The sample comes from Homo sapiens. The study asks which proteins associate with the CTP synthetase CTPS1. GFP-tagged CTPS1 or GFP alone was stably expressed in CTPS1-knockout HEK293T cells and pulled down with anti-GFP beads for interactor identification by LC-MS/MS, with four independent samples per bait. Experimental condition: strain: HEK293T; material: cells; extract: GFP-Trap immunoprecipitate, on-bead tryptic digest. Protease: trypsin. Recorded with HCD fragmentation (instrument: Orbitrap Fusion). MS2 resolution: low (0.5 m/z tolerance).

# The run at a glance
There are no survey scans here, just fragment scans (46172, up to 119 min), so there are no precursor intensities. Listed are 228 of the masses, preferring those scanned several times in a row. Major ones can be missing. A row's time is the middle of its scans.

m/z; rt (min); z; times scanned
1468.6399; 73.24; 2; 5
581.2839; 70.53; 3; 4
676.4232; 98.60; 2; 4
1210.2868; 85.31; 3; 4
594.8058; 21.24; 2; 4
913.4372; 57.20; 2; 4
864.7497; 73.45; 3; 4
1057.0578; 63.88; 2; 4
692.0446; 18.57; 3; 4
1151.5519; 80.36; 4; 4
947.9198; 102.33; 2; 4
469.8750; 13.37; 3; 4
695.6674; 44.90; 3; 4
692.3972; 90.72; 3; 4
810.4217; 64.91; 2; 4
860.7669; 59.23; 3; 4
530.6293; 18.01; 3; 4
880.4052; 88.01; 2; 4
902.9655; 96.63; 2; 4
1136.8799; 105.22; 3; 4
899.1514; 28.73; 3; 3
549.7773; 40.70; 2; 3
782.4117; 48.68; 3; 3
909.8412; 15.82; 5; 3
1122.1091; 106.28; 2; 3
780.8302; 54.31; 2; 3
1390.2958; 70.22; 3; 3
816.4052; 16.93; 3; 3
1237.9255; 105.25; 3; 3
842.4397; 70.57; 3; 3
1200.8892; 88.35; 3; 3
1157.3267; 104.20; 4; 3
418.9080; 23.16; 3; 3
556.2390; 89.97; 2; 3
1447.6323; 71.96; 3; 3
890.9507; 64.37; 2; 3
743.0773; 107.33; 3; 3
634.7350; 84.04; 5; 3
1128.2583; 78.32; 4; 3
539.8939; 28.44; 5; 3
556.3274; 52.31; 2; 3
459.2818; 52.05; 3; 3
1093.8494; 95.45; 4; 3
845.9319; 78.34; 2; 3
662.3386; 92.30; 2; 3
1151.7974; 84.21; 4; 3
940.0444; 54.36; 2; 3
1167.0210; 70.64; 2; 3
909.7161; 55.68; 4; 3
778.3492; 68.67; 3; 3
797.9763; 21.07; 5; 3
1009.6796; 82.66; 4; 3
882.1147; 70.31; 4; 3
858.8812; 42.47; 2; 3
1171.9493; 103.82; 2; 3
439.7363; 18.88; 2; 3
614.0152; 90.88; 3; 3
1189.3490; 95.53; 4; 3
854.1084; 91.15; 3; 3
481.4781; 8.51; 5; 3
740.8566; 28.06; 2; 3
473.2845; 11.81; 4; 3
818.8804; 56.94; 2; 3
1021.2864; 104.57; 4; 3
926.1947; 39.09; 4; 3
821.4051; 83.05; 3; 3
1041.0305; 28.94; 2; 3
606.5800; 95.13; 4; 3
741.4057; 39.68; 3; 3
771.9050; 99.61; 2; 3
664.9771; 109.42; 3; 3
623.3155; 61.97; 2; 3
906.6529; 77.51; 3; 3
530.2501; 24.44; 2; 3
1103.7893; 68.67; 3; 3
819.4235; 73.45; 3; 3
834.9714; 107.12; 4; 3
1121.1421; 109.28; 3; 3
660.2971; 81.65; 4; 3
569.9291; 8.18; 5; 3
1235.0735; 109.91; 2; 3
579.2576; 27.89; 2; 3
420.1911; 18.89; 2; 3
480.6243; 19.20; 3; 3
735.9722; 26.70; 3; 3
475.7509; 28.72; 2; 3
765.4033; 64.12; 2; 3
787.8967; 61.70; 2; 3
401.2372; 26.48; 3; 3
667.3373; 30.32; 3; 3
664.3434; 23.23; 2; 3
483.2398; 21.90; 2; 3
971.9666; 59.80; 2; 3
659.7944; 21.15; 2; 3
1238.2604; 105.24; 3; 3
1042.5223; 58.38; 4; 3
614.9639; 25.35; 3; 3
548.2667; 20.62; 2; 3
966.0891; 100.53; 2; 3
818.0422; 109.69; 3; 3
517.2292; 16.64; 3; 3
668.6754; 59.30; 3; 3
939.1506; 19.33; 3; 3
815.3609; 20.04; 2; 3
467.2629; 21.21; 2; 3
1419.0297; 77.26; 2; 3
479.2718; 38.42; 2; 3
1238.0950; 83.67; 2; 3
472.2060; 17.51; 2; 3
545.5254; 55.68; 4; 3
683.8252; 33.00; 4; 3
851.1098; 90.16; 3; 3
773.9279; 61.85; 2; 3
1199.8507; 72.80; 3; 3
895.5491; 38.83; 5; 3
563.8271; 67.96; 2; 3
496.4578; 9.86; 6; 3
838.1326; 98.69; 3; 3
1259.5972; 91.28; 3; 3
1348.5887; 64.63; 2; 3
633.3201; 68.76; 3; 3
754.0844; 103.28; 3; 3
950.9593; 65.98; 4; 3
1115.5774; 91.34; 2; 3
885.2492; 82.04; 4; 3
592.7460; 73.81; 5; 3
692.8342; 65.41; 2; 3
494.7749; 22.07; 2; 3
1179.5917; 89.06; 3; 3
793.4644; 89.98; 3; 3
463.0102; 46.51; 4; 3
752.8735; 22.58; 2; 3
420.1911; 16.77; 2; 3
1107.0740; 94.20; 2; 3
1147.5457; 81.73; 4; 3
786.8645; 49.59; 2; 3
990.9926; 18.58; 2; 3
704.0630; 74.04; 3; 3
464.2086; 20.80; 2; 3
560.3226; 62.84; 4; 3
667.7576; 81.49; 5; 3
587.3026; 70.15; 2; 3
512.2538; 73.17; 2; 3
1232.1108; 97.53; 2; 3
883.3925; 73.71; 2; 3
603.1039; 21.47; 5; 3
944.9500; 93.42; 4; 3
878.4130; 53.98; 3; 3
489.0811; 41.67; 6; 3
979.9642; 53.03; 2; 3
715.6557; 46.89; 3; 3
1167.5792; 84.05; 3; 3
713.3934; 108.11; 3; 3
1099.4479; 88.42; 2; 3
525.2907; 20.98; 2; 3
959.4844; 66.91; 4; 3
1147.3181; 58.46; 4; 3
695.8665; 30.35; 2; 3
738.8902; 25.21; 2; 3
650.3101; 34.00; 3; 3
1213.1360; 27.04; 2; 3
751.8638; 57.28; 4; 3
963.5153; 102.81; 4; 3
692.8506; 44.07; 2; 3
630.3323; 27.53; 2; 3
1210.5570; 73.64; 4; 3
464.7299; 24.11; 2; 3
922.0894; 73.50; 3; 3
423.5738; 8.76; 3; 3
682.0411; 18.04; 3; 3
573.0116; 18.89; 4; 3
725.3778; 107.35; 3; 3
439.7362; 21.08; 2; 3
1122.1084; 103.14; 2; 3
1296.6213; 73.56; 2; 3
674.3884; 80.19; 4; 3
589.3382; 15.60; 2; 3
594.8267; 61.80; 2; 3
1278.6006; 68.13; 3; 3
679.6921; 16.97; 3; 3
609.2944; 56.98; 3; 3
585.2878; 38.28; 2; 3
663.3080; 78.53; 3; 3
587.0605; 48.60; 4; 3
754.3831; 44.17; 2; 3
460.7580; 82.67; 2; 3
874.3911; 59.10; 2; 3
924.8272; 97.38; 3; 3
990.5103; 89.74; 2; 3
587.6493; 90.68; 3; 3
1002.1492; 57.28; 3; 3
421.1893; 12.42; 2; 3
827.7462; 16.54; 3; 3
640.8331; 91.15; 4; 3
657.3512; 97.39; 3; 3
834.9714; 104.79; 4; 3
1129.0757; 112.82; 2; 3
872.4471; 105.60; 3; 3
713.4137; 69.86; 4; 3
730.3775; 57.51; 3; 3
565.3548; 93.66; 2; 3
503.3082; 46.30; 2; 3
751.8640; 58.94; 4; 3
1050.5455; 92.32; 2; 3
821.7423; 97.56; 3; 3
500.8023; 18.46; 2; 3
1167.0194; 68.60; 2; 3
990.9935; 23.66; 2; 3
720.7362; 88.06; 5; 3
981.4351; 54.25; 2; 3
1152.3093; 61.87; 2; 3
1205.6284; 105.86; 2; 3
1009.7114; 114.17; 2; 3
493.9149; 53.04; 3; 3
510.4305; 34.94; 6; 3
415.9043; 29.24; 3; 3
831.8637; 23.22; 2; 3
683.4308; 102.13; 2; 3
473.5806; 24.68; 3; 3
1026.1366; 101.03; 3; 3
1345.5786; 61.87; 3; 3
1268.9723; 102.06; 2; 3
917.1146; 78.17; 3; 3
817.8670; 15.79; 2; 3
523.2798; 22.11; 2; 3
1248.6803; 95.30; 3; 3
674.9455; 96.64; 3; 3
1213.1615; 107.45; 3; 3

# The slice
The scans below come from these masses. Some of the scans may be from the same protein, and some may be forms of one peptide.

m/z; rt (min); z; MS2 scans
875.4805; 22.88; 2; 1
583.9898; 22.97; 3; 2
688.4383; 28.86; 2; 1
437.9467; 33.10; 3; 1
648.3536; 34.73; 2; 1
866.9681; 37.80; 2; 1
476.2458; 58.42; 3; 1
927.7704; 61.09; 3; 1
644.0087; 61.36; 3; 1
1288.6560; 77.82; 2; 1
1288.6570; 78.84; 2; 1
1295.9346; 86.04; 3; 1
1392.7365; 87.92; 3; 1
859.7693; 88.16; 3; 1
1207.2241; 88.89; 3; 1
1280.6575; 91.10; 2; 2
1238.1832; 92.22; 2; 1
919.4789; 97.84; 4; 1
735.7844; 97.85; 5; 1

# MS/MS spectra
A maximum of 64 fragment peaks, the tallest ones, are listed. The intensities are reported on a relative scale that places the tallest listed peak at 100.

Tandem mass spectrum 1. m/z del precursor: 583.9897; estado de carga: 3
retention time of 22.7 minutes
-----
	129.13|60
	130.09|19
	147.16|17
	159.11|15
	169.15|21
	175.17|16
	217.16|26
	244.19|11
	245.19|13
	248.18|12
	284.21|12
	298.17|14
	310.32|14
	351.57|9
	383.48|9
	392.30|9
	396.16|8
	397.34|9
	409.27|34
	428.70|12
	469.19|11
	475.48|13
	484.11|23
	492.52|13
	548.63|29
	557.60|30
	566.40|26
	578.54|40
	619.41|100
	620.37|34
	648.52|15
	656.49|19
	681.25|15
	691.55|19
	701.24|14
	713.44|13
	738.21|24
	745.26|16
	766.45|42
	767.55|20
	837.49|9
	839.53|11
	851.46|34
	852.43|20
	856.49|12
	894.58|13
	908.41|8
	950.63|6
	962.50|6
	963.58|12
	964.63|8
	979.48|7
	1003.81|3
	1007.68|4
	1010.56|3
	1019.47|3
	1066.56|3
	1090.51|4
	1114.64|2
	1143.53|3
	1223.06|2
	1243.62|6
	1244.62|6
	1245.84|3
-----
Annotation:
175.17: y1
409.27: y3
619.41: y5
310.32: y5++
766.45: y6
894.58: y7
1007.68: y8
738.21: y12++
856.49: b7
428.70: b7++
566.40: b9++
392.30: y3-NH3
396.16: b3-NH3
1114.64: b9-NH3
557.60: b9-H2O++
248.18: a2
492.52: y12+++ or b8++
620.37: y5 13C
767.55: y6 13C
Suggested sequence: QFHDSKIKFPLPHR [99%]

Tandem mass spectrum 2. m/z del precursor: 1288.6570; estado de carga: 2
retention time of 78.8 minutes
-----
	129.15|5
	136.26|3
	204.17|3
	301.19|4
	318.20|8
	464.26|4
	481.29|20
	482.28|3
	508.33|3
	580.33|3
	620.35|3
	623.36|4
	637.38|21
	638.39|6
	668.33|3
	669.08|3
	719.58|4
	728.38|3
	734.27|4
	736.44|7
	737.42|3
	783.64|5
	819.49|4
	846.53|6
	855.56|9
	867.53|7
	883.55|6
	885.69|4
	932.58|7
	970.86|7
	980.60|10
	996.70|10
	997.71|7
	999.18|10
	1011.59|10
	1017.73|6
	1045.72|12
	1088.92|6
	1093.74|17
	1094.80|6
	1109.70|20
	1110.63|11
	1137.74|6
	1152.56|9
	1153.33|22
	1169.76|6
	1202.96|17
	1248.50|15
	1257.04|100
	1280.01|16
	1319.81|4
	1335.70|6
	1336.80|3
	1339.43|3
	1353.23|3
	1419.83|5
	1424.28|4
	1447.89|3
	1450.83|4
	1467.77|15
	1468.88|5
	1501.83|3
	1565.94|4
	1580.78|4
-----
Annotation:
204.17: y2
318.20: y3
481.29: y4
580.33: y5
637.38: y6
736.44: y7
867.53: y8
1011.59: y10
1110.63: y11
1467.77: y14
1580.78: y15
1169.76: y21++
508.33: b4
623.36: b5
883.55: b7
996.70: b8
1109.70: b9
1335.70: b11
1565.94: b13
999.18: b18++
129.15: y1-H2O
301.19: y3-NH3
464.26: y4-NH3
620.35: y6-NH3
1450.83: y14-NH3
855.56: a7
1280.01: parent-H2O++
136.26: imm Y
482.28: y4 13C
638.39: y6 13C
737.42: y7 13C
997.71: b8 13C
1336.80: b11 13C
1468.88: y14 13C
Suggested sequence: THLRDM[Oxidation]IILPEMVGSMVGVYNGK [99%]

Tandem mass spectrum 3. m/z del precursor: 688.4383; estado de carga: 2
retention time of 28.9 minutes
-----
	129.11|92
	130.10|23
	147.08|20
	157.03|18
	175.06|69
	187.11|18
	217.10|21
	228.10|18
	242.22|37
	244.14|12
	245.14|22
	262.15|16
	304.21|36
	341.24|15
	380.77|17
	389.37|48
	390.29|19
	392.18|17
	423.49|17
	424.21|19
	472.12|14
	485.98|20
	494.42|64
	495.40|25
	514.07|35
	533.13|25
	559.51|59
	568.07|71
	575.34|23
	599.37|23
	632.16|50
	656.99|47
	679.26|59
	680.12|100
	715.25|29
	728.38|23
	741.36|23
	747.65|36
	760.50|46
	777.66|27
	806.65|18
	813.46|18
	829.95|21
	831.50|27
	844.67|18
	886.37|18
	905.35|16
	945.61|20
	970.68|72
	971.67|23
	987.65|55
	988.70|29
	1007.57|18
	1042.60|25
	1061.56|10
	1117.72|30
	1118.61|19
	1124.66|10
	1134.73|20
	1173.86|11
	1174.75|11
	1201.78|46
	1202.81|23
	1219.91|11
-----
Annotation:
175.06: y1
777.66: y6
987.65: y8
494.42: y8++
1134.73: y9
568.07: y9++
632.16: y10++
242.22: b2
389.37: b3
599.37: b5
1201.78: b10
1117.72: y9-NH3
679.26: parent-H2O++
988.70: y8 13C
1118.61: y9-NH3 13C
1202.81: b10 13C
Suggested sequence: IKFPLPHRVLR [99%]

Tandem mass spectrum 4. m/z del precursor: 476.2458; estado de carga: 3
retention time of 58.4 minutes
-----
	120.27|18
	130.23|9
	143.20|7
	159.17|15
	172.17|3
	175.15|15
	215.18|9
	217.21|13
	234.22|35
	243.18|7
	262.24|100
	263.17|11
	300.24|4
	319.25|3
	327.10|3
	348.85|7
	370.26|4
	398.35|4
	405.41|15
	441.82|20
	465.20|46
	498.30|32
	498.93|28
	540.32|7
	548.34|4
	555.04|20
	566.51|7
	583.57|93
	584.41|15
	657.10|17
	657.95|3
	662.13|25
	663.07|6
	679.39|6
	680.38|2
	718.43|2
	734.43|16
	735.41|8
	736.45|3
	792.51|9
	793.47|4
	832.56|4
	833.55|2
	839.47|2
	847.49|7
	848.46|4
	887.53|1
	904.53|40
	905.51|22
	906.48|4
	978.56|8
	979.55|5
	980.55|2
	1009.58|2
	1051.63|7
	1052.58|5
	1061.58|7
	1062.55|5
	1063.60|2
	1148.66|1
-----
Annotation:
175.15: y1
262.24: y2
540.32: y4
348.85: y5++
405.41: y6++
498.30: y7++
555.04: y8++
657.10: y10++
319.25: b3
887.53: b7
679.39: y5-NH3
792.51: y6-NH3
978.56: y7-NH3
234.22: a2
583.57: y9++ or b9++
120.27: imm F
159.17: imm W
680.38: y5-NH3 13C
793.47: y6-NH3 13C
979.55: y7-NH3 13C
Suggested sequence: NFGIWLRYDSR [99%]

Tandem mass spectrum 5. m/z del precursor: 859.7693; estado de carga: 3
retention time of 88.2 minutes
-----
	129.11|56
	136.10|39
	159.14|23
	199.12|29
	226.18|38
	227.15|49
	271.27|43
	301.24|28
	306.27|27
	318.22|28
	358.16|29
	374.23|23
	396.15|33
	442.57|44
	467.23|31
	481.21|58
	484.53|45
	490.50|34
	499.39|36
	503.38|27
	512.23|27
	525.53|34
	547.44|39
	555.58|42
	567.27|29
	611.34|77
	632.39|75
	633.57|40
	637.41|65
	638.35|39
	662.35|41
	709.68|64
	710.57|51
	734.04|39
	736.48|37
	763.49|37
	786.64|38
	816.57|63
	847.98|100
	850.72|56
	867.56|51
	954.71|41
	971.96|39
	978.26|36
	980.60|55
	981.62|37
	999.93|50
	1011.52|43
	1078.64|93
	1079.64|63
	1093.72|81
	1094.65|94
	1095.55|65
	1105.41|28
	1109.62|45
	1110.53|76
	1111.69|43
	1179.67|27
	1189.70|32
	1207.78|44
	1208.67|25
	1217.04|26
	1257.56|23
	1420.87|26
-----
Compared with scan 2, this peptide measures about 0.99 Da heavier. Recurring here: that scan's y3, y4, y6, y7, y8, y10 and y11.
Annotation:
318.22: y3
481.21: y4
637.41: y6
736.48: y7
867.56: y8
954.71: y9
1011.52: y10
1110.53: y11
1257.56: y12
1094.65: b9
999.93: b18++
129.11: y1-H2O
301.24: y3-NH3
1105.41: y20-NH3++
136.10: imm Y
1095.55: b9 13C
1111.69: y11 13C
Suggested sequence: THLR[Deamidated]DMIILPEM[Oxidation]VGSMVGVYNGK [80%]; THLR[Deamidated]DM[Oxidation]IILPEMVGSMVGVYNGK [10%]

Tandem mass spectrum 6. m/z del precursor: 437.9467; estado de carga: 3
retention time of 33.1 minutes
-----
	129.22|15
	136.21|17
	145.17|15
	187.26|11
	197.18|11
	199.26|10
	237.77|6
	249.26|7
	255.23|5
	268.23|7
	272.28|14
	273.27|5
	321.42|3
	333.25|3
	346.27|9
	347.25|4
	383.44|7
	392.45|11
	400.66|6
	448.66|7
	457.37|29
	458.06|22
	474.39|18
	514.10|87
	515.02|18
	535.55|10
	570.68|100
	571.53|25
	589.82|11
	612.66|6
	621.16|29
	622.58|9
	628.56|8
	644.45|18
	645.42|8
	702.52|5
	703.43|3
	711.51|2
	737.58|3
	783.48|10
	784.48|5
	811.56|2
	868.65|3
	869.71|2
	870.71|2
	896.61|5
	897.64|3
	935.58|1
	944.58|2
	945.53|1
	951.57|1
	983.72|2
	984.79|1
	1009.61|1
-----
Annotation:
272.28: y2
644.45: y5
400.66: y6++
457.37: y7++
514.10: y8++
570.68: y9++
621.16: y10++
383.44: b7++
255.23: y2-NH3
783.48: y6-NH3
896.61: y7-NH3
268.23: b3-H2O
145.17: a2
645.42: y5 13C
784.48: y6-NH3 13C
897.64: y7-NH3 13C
Suggested sequence: ATLIIRPKFPR [99%]

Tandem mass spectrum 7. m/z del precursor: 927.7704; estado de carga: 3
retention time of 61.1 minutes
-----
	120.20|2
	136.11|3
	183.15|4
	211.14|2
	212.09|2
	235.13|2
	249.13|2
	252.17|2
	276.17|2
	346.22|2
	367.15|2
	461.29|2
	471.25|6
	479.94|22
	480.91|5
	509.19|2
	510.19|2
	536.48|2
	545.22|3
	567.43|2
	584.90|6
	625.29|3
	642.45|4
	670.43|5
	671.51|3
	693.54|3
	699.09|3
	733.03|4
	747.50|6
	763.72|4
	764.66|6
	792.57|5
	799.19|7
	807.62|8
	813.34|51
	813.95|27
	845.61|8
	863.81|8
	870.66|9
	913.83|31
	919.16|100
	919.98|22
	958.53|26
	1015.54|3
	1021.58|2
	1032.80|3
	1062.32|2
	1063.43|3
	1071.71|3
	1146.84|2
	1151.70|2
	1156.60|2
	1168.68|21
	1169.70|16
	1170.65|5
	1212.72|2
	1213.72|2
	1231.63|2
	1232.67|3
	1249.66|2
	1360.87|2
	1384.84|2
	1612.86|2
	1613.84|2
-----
Annotation: none made
Suggested sequence: unidentified

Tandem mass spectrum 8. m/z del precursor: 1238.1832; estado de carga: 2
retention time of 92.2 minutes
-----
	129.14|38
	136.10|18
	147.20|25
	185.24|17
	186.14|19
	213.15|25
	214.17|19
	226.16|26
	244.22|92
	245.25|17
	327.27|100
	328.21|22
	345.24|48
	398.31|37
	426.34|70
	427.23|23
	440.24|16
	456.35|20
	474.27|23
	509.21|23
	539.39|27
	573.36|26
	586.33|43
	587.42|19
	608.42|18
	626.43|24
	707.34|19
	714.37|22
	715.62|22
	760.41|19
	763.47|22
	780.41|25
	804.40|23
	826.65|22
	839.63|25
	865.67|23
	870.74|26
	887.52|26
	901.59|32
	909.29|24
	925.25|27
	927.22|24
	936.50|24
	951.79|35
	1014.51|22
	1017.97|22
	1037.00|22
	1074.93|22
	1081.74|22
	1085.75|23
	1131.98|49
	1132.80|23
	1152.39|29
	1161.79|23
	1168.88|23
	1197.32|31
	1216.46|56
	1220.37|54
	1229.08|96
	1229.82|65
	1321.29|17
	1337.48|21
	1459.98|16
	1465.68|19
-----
Annotation:
147.20: y1
244.22: y2
345.24: y3
474.27: y4
573.36: y5
887.52: y8
925.25: y16++
1131.98: y20++
213.15: b2
327.27: b3
426.34: b4
539.39: b5
626.43: b6
951.79: b17++
129.14: y1-H2O
226.16: y2-H2O
456.35: y4-H2O
608.42: b6-H2O
1085.75: b10-NH3
185.24: a2
398.31: a4
1229.08: parent-H2O++
427.23: b4 13C
Suggested sequence: VLNVISLEFSDTRLSNLVETPK selected as M+1 [99%]

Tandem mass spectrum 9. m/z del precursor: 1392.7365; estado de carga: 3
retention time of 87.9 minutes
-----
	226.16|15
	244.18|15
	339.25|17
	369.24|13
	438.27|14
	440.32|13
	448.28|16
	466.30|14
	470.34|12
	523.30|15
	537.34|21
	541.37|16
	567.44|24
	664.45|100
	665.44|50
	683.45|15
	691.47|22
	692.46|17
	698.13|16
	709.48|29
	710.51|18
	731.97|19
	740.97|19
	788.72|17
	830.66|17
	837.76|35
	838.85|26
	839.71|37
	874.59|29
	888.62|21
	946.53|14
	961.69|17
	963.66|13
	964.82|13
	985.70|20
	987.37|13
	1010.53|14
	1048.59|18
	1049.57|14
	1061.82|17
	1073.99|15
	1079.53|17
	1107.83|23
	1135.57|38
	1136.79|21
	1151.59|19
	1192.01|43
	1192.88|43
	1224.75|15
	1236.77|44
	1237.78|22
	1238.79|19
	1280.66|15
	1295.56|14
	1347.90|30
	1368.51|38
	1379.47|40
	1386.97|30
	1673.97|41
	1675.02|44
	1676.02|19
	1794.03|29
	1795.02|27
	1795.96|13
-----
Annotation:
244.18: y2
470.34: y4
567.44: y5
664.45: y6
874.59: y8
961.69: y9
1048.59: y10
1135.57: y11
1236.77: y12
1673.97: y16
837.76: y16++
1107.83: y22++
1192.01: y24++
1079.53: b9
1280.66: b11
740.97: b13++
1794.03: b16
226.16: y2-H2O
665.44: y6 13C
1049.57: y10 13C
1237.78: y12 13C
1675.02: y16 13C
1795.02: b16 13C
Suggested sequence: EVEQPRPQDSNLSLTVPAPTVAATPQLVTSSSPLPPPEPK selected as M+1 [90%]

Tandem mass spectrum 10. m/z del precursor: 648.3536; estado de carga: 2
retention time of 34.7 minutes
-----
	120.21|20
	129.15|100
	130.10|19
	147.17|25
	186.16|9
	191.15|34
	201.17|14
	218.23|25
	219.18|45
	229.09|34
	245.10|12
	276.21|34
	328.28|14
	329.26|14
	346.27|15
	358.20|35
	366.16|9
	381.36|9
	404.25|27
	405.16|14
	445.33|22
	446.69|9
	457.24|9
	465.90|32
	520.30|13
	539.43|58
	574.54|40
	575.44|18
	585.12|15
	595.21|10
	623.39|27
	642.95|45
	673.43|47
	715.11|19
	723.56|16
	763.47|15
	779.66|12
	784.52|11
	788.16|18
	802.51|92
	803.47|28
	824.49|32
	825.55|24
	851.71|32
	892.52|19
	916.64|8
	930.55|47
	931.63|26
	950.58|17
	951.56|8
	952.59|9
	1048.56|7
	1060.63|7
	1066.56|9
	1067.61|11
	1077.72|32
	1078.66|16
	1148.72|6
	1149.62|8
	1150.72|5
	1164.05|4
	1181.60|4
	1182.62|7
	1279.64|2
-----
Annotation:
147.17: y1
218.23: y2
346.27: y3
445.33: y4
574.54: y5
673.43: y6
802.51: y7
930.55: y8
465.90: y8++
1077.72: y9
539.43: y9++
1148.72: y10
219.18: b2
366.16: b3
623.39: b5
950.58: b8
1078.66: b9
1149.62: b10
129.15: y1-H2O
328.28: y3-H2O
329.26: y3-NH3
784.52: y7-H2O
191.15: a2
201.17: b2-H2O or y2-NH3
575.44: y5 13C
803.47: y7 13C
931.63: y8 13C
951.56: b8 13C
1150.72: b10 13C
Suggested sequence: FAFKEVEVQAK [99%]

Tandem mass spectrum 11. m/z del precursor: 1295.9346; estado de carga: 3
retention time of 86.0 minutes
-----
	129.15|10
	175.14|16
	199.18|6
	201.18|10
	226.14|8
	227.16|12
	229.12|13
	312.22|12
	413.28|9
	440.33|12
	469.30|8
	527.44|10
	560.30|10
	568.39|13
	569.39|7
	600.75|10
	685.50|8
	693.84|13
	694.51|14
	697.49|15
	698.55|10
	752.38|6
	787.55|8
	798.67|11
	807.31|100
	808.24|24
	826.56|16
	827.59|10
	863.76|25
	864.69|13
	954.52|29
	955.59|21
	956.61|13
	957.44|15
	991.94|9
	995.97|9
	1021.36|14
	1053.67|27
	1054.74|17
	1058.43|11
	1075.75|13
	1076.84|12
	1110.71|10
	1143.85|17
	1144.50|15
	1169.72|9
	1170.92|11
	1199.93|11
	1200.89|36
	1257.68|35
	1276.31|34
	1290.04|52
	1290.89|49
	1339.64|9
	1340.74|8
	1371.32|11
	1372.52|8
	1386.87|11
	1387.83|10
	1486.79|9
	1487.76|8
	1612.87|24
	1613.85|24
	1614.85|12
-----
Annotation:
175.14: y1
312.22: y2
440.33: y3
568.39: y4
697.49: y5
826.56: y6
954.52: y7
1053.67: y8
527.44: y8++
1200.89: y9
1386.87: y10
693.84: y10++
1612.87: y12
807.31: y12++
863.76: y13++
1021.36: y16++
1257.68: y30+++
229.12: b2
1339.64: b11
1486.79: b12
201.18: a2
1290.04: parent-H2O+++
569.39: y4 13C
827.59: y6 13C
955.59: y7 13C
1054.74: y8 13C
1340.74: b11 13C
1387.83: y10 13C
1487.76: b12 13C
1613.85: y12 13C
Suggested sequence: DLIDNSFNRYTFNEDEGELPEWFVQEEKQHR selected as M+1 [98%]

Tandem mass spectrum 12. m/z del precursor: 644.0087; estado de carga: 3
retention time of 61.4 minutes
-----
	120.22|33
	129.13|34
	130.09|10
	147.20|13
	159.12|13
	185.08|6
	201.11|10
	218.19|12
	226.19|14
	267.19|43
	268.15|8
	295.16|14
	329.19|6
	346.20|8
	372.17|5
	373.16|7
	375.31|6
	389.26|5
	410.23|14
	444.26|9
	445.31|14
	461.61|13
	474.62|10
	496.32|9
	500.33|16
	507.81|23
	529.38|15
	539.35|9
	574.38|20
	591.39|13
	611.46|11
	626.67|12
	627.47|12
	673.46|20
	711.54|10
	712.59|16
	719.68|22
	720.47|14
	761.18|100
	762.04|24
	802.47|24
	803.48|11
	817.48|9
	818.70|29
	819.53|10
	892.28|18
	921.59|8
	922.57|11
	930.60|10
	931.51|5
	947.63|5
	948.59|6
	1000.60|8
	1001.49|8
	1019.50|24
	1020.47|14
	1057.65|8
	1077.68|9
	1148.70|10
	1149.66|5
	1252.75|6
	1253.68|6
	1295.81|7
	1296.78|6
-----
Compared with scan 10, the neutral mass is about 634.31 Da heavier. Recurring here: scan 10's y4, y5, y6, y7, y8, y9, y9++ and y10. Moved by the same mass: scan 10's b3 to 1000.60 (b8 here).
Annotation:
147.20: y1
218.19: y2
346.20: y3
445.31: y4
574.38: y5
673.46: y6
802.47: y7
930.60: y8
1077.68: y9
539.35: y9++
1148.70: y10
1295.81: y11
712.59: y12++
761.18: y13++
507.81: y13+++
818.70: y14++
295.16: b2
410.23: b3
1000.60: b8
496.32: b12+++
129.13: y1-H2O
201.11: y2-NH3
329.19: y3-NH3
267.19: a2
892.28: y15++ or b15++
120.22: imm F
803.48: y7 13C
931.51: y8 13C
1149.66: y10 13C
1296.78: y11 13C
Suggested sequence: FFDPKFAFKEVEVQAK [99%]

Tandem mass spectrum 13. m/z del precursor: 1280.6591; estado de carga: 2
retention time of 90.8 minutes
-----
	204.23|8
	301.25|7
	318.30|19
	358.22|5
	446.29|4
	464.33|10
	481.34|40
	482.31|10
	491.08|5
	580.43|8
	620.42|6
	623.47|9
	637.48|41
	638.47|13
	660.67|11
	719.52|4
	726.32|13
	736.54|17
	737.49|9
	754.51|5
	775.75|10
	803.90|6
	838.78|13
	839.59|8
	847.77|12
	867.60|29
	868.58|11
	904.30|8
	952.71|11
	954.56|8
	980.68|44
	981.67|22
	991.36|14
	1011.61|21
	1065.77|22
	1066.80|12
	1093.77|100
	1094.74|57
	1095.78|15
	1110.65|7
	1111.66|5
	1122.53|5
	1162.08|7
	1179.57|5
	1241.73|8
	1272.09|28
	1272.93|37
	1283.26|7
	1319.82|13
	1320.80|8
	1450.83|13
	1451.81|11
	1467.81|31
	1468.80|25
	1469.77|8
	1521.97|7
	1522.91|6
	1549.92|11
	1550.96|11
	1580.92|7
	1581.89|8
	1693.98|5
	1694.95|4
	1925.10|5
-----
Relative to scan 2, this peptide measures about 16.00 Da lighter. The peaks in common include scan 2's y4, y5, y6, y7, y10, y11, y14 and y15. Shifted by that mass, divided by the ion's charge: that scan's b8 to 980.68, b9 to 1093.77, b11 to 1319.82, b13 to 1549.92, b18++ to 991.36.
Annotation:
204.23: y2
318.30: y3
481.34: y4
580.43: y5
637.48: y6
736.54: y7
954.56: y9
1011.61: y10
1110.65: y11
1241.73: y12
1467.81: y14
1580.92: y15
623.47: b5
754.51: b6
980.68: b8
1093.77: b9
1319.82: b11
660.67: b11++
1450.83: b12
1549.92: b13
775.75: b13++
991.36: b18++
301.25: y3-NH3
464.33: y4-NH3
620.42: y6-NH3
719.52: y7-NH3
952.71: a8
1065.77: a9
1521.97: a13
838.78: y16-H2O++ or b15-H2O++
847.77: y16++ or b15++
867.60: y8 or b7
904.30: y17++ or b16-H2O++
1272.09: parent-H2O++
482.31: y4 13C
638.47: y6 13C
981.67: b8 13C
1094.74: b9 13C
1111.66: y11 13C
1320.80: b11 13C
1451.81: b12 13C
1468.80: y14 13C
1550.96: b13 13C
1581.89: y15 13C
Suggested sequence: THLRDMIILPEMVGSMVGVYNGK [99%]

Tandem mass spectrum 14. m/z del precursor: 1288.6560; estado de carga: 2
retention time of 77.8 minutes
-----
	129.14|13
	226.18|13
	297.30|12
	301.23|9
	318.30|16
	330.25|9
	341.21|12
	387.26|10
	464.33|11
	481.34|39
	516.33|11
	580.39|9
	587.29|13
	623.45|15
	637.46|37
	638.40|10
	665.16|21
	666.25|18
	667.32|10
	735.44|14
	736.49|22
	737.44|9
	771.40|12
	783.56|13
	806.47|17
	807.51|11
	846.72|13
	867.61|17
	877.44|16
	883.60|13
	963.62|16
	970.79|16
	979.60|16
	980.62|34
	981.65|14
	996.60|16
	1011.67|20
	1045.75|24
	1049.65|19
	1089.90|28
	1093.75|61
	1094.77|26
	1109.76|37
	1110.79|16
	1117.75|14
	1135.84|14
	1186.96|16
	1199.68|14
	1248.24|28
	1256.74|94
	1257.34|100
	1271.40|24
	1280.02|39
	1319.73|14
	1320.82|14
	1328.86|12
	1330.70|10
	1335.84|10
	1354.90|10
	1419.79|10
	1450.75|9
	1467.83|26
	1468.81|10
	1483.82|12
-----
The same precursor as scan 2. Recurring here: that scan's y3, y4, y5, y6, y7, y8, y10 and y14.
Annotation:
318.30: y3
481.34: y4
580.39: y5
637.46: y6
736.49: y7
867.61: y8
1011.67: y10
1467.83: y14
623.45: b5
883.60: b7
996.60: b8
1109.76: b9
1335.84: b11
783.56: b13++
970.79: b17++
129.14: y1-H2O
301.23: y3-NH3
464.33: y4-NH3
1450.75: y14-NH3
979.60: b8-NH3
1280.02: parent-H2O++
638.40: y6 13C
737.44: y7 13C
1468.81: y14 13C
Suggested sequence: THLRDM[Oxidation]IILPEMVGSMVGVYNGK [90%]; THLRDMIILPEM[Oxidation]VGSMVGVYNGK [5%]

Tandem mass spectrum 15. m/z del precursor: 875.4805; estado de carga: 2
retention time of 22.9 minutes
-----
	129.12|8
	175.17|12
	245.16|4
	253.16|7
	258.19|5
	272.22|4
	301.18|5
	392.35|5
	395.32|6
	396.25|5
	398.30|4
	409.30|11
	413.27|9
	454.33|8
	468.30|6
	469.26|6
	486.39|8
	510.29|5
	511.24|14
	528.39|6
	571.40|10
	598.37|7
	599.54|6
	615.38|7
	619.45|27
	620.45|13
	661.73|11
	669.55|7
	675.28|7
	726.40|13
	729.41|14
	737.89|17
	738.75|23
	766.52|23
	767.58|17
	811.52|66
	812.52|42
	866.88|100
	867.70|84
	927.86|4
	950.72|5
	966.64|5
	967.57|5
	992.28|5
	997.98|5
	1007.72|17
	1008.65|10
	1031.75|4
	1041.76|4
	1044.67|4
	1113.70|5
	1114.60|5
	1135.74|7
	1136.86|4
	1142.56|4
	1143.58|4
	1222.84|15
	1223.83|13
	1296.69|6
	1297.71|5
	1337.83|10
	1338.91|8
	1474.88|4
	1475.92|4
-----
Same neutral mass as scan 1, at another charge and at about the same time. Recurring here: that scan's y1, y3, y5, y6, y8 and y12++.
Annotation:
175.17: y1
409.30: y3
619.45: y5
766.52: y6
1007.72: y8
1135.74: y9
1222.84: y10
1337.83: y11
669.55: y11++
1474.88: y12
737.89: y12++
811.52: y13++
413.27: b3
528.39: b4
615.38: b5
392.35: y3-NH3
258.19: b2-H2O
395.32: b3-H2O
510.29: b4-H2O
511.24: b4-NH3
598.37: b5-NH3
726.40: b6-NH3
966.64: b8-H2O
1113.70: b9-H2O
1114.60: b9-NH3
866.88: parent-H2O++
620.45: y5 13C
1008.65: y8 13C
1136.86: y9 13C
1223.83: y10 13C
1338.91: y11 13C
1475.92: y12 13C
Suggested sequence: QFHDSKIKFPLPHR [99%]

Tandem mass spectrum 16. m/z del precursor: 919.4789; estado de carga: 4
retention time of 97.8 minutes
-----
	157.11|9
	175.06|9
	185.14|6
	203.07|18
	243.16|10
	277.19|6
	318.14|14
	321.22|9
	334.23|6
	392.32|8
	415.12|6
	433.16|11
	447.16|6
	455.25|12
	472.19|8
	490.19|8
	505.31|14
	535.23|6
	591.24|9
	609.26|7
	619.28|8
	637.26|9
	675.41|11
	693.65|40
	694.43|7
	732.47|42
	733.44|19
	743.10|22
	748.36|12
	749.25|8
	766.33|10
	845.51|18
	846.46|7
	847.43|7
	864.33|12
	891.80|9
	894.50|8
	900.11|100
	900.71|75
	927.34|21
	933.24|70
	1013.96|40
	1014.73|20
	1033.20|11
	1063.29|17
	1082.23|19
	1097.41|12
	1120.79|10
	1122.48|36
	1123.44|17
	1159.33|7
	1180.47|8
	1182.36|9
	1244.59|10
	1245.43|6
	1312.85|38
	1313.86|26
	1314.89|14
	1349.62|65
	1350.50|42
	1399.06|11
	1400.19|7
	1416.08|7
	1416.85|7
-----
Annotation:
321.22: y3
392.32: y4
505.31: y5
675.41: y7
732.47: y8
845.51: y9
1312.85: y14
1122.48: y22++
1244.59: y24++
1349.62: y26++
900.11: y26+++
1399.06: y27++
1013.96: y29+++
203.07: b2
318.14: b3
433.16: b4
490.19: b5
637.26: b6
766.33: b7
1182.36: b21++
185.14: b2-H2O
415.12: b4-H2O
472.19: b5-H2O
619.28: b6-H2O
748.36: b7-H2O
175.06: a2
609.26: a6
933.24: y27+++ or b17++
733.44: y8 13C
846.46: y9 13C
1313.86: y14 13C
Suggested sequence: SDDDGFEIVPIEDPAKHRILDPEGLALGAVIASSK [99%]

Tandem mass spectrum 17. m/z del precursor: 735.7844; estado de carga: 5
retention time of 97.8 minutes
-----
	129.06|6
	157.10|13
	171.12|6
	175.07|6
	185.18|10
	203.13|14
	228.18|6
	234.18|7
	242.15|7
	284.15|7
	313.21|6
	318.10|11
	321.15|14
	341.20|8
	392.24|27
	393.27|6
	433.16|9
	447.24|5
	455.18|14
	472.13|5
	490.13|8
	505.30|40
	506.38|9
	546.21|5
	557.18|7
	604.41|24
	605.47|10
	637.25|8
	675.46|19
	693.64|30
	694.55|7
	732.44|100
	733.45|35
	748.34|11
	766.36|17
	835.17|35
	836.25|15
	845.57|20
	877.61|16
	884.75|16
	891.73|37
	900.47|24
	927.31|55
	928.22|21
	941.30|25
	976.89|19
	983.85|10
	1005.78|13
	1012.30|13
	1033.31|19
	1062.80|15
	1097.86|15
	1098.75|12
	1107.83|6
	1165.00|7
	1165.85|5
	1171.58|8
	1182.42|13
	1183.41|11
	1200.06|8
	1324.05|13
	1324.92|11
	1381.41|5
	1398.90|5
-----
The same neutral mass as scan 16, in a different charge state and at about the same time. The peaks in common include scan 16's b21++, y3, y4, y5, y7, y8, y9 and y27++.
Annotation:
234.18: y2
321.15: y3
392.24: y4
505.30: y5
604.41: y6
675.46: y7
732.44: y8
845.57: y9
1398.90: y27++
1062.80: y30+++
203.13: b2
318.10: b3
433.16: b4
490.13: b5
637.25: b6
766.36: b7
1182.42: b21++
1324.05: b24++
129.06: y1-H2O
185.18: b2-H2O
472.13: b5-H2O
175.07: a2
393.27: y4 13C
506.38: y5 13C
605.47: y6 13C
733.45: y8 13C
Suggested sequence: SDDDGFEIVPIEDPAKHRILDPEGLALGAVIASSK [99%]

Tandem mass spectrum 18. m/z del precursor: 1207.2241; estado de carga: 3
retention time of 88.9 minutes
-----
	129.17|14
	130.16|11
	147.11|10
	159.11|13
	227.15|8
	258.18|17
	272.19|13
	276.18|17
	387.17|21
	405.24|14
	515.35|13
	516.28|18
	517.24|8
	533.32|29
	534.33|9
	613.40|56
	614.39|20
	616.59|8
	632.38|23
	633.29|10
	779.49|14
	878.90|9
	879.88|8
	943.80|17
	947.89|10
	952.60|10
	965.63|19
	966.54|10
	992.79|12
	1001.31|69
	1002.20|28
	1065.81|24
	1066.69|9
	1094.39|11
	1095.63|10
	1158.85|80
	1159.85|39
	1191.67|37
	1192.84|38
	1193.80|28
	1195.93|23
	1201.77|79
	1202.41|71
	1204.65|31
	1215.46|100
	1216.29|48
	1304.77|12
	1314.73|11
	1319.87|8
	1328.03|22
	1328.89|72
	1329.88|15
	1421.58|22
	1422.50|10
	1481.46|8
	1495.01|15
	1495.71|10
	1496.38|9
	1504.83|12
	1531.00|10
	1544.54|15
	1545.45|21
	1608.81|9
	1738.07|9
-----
Annotation:
147.11: y1
276.18: y2
405.24: y3
533.32: y4
632.38: y5
779.49: y6
965.63: y7
1191.67: y9
1304.77: y10
272.19: b2
613.40: b5
616.59: b10++
878.90: b14++
943.80: b15++
1001.31: b16++
1065.81: b17++
1215.46: b20++
1328.03: b22++
1421.58: b23++
947.89: b23+++
1495.01: b24++
1544.54: b25++
258.18: y2-H2O
387.17: y3-H2O
515.35: y4-H2O
516.28: y4-NH3
1319.87: b22-NH3++
129.17: a1 or y1-H2O
1094.39: b18++ or y8
1158.85: b19++ or b28+++
159.11: imm W
517.24: y4-NH3 13C
534.33: y4 13C
633.29: y5 13C
966.54: y7 13C
Suggested sequence: RDLIDNSFNRYTFNEDEGELPEWFVQEEK [99%]

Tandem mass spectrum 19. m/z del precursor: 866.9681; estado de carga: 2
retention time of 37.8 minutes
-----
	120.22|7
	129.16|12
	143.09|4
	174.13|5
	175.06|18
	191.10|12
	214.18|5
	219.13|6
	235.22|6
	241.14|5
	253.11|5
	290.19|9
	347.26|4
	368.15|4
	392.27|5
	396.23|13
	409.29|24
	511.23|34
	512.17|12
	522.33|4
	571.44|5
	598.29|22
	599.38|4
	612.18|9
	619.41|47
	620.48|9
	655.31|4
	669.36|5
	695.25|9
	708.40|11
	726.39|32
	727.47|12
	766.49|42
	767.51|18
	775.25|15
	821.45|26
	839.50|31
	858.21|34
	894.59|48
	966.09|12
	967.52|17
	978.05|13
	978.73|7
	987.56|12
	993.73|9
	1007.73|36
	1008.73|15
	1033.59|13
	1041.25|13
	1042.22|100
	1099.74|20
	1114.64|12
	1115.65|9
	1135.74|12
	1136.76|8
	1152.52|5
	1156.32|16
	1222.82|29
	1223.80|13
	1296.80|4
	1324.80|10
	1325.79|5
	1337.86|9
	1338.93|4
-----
Relative to scan 15, the neutral mass is about 17.02 Da lighter. Shared peaks include scan 15's y3, y5, y6, y8, y9, y10, y11 and y11++. Shifted by that mass: scan 15's b3 to 396.23, b4 to 511.23, b5 to 598.29.
Annotation:
175.06: y1
409.29: y3
522.33: y4
619.41: y5
766.49: y6
894.59: y7
1007.73: y8
1135.74: y9
1222.82: y10
612.18: y10++
1337.86: y11
669.36: y11++
396.23: b3
511.23: b4
598.29: b5
726.39: b6
839.50: b7
967.52: b8
1114.64: b9
1324.80: b11
392.27: y3-NH3
241.14: b2-H2O
708.40: b6-H2O
821.45: b7-H2O
368.15: a3
1296.80: a11
858.21: parent-H2O++
120.22: imm F
512.17: b4 13C
599.38: b5 13C
620.48: y5 13C
727.47: b6 13C
767.51: y6 13C
1008.73: y8 13C
1115.65: b9 13C
1136.76: y9 13C
1223.80: y10 13C
1325.79: b11 13C
1338.93: y11 13C
Suggested sequence: [Gln->pyro-Glu]-QFHDSKIKFPLPHR [99%]

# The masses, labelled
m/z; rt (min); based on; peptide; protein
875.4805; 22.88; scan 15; QFHDSKIKFPLPHR; RPL18A
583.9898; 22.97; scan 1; QFHDSKIKFPLPHR; RPL18A
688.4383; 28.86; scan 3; IKFPLPHRVLR; RPL18A
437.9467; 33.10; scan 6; ATLIIRPKFPR; PHF8
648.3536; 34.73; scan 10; FAFKEVEVQAK; FTSJ3
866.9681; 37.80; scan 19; [Gln->pyro-Glu]-QFHDSKIKFPLPHR; RPL18A
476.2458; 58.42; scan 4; NFGIWLRYDSR; RPL18A
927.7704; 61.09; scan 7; unknown; -
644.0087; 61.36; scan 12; FFDPKFAFKEVEVQAK; FTSJ3
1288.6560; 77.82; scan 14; THLRDM[Oxidation]IILPEMVGSMVGVYNGK (site uncertain); RPS15
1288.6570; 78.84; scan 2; THLRDM[Oxidation]IILPEMVGSMVGVYNGK; RPS15
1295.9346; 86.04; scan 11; DLIDNSFNRYTFNEDEGELPEWFVQEEKQHR selected as M+1; FTSJ3
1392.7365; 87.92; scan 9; EVEQPRPQDSNLSLTVPAPTVAATPQLVTSSSPLPPPEPK selected as M+1; PHF8
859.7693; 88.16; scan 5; THLR[Deamidated]DMIILPEM[Oxidation]VGSMVGVYNGK (site uncertain); RPS15
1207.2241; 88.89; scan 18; RDLIDNSFNRYTFNEDEGELPEWFVQEEK; FTSJ3
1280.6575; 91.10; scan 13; THLRDMIILPEMVGSMVGVYNGK; RPS15
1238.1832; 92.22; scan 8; VLNVISLEFSDTRLSNLVETPK selected as M+1; PHF8
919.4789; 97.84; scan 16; SDDDGFEIVPIEDPAKHRILDPEGLALGAVIASSK; FTSJ3
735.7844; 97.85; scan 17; SDDDGFEIVPIEDPAKHRILDPEGLALGAVIASSK; FTSJ3

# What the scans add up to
- Scans 1, 3, 4, 15 and 19: 3 peptides of Large ribosomal subunit protein eL20 (RPL18A, Q02543). These scans cover residues 77-87 and 144-160 of its 176 residues.
- Scans 6, 8 and 9: 3 peptides of Histone lysine demethylase PHF8 (PHF8, Q9UPP1). These scans cover residues 223-244, 666-676 and 938-977 of its 1060 residues.
- Scans 10, 11, 12, 16, 17 and 18: 5 peptides of pre-rRNA 2'-O-ribose RNA methyltransferase FTSJ3 (FTSJ3, Q8IY81). These scans cover residues 210-225, 644-678 and 682-713 of its 847 residues.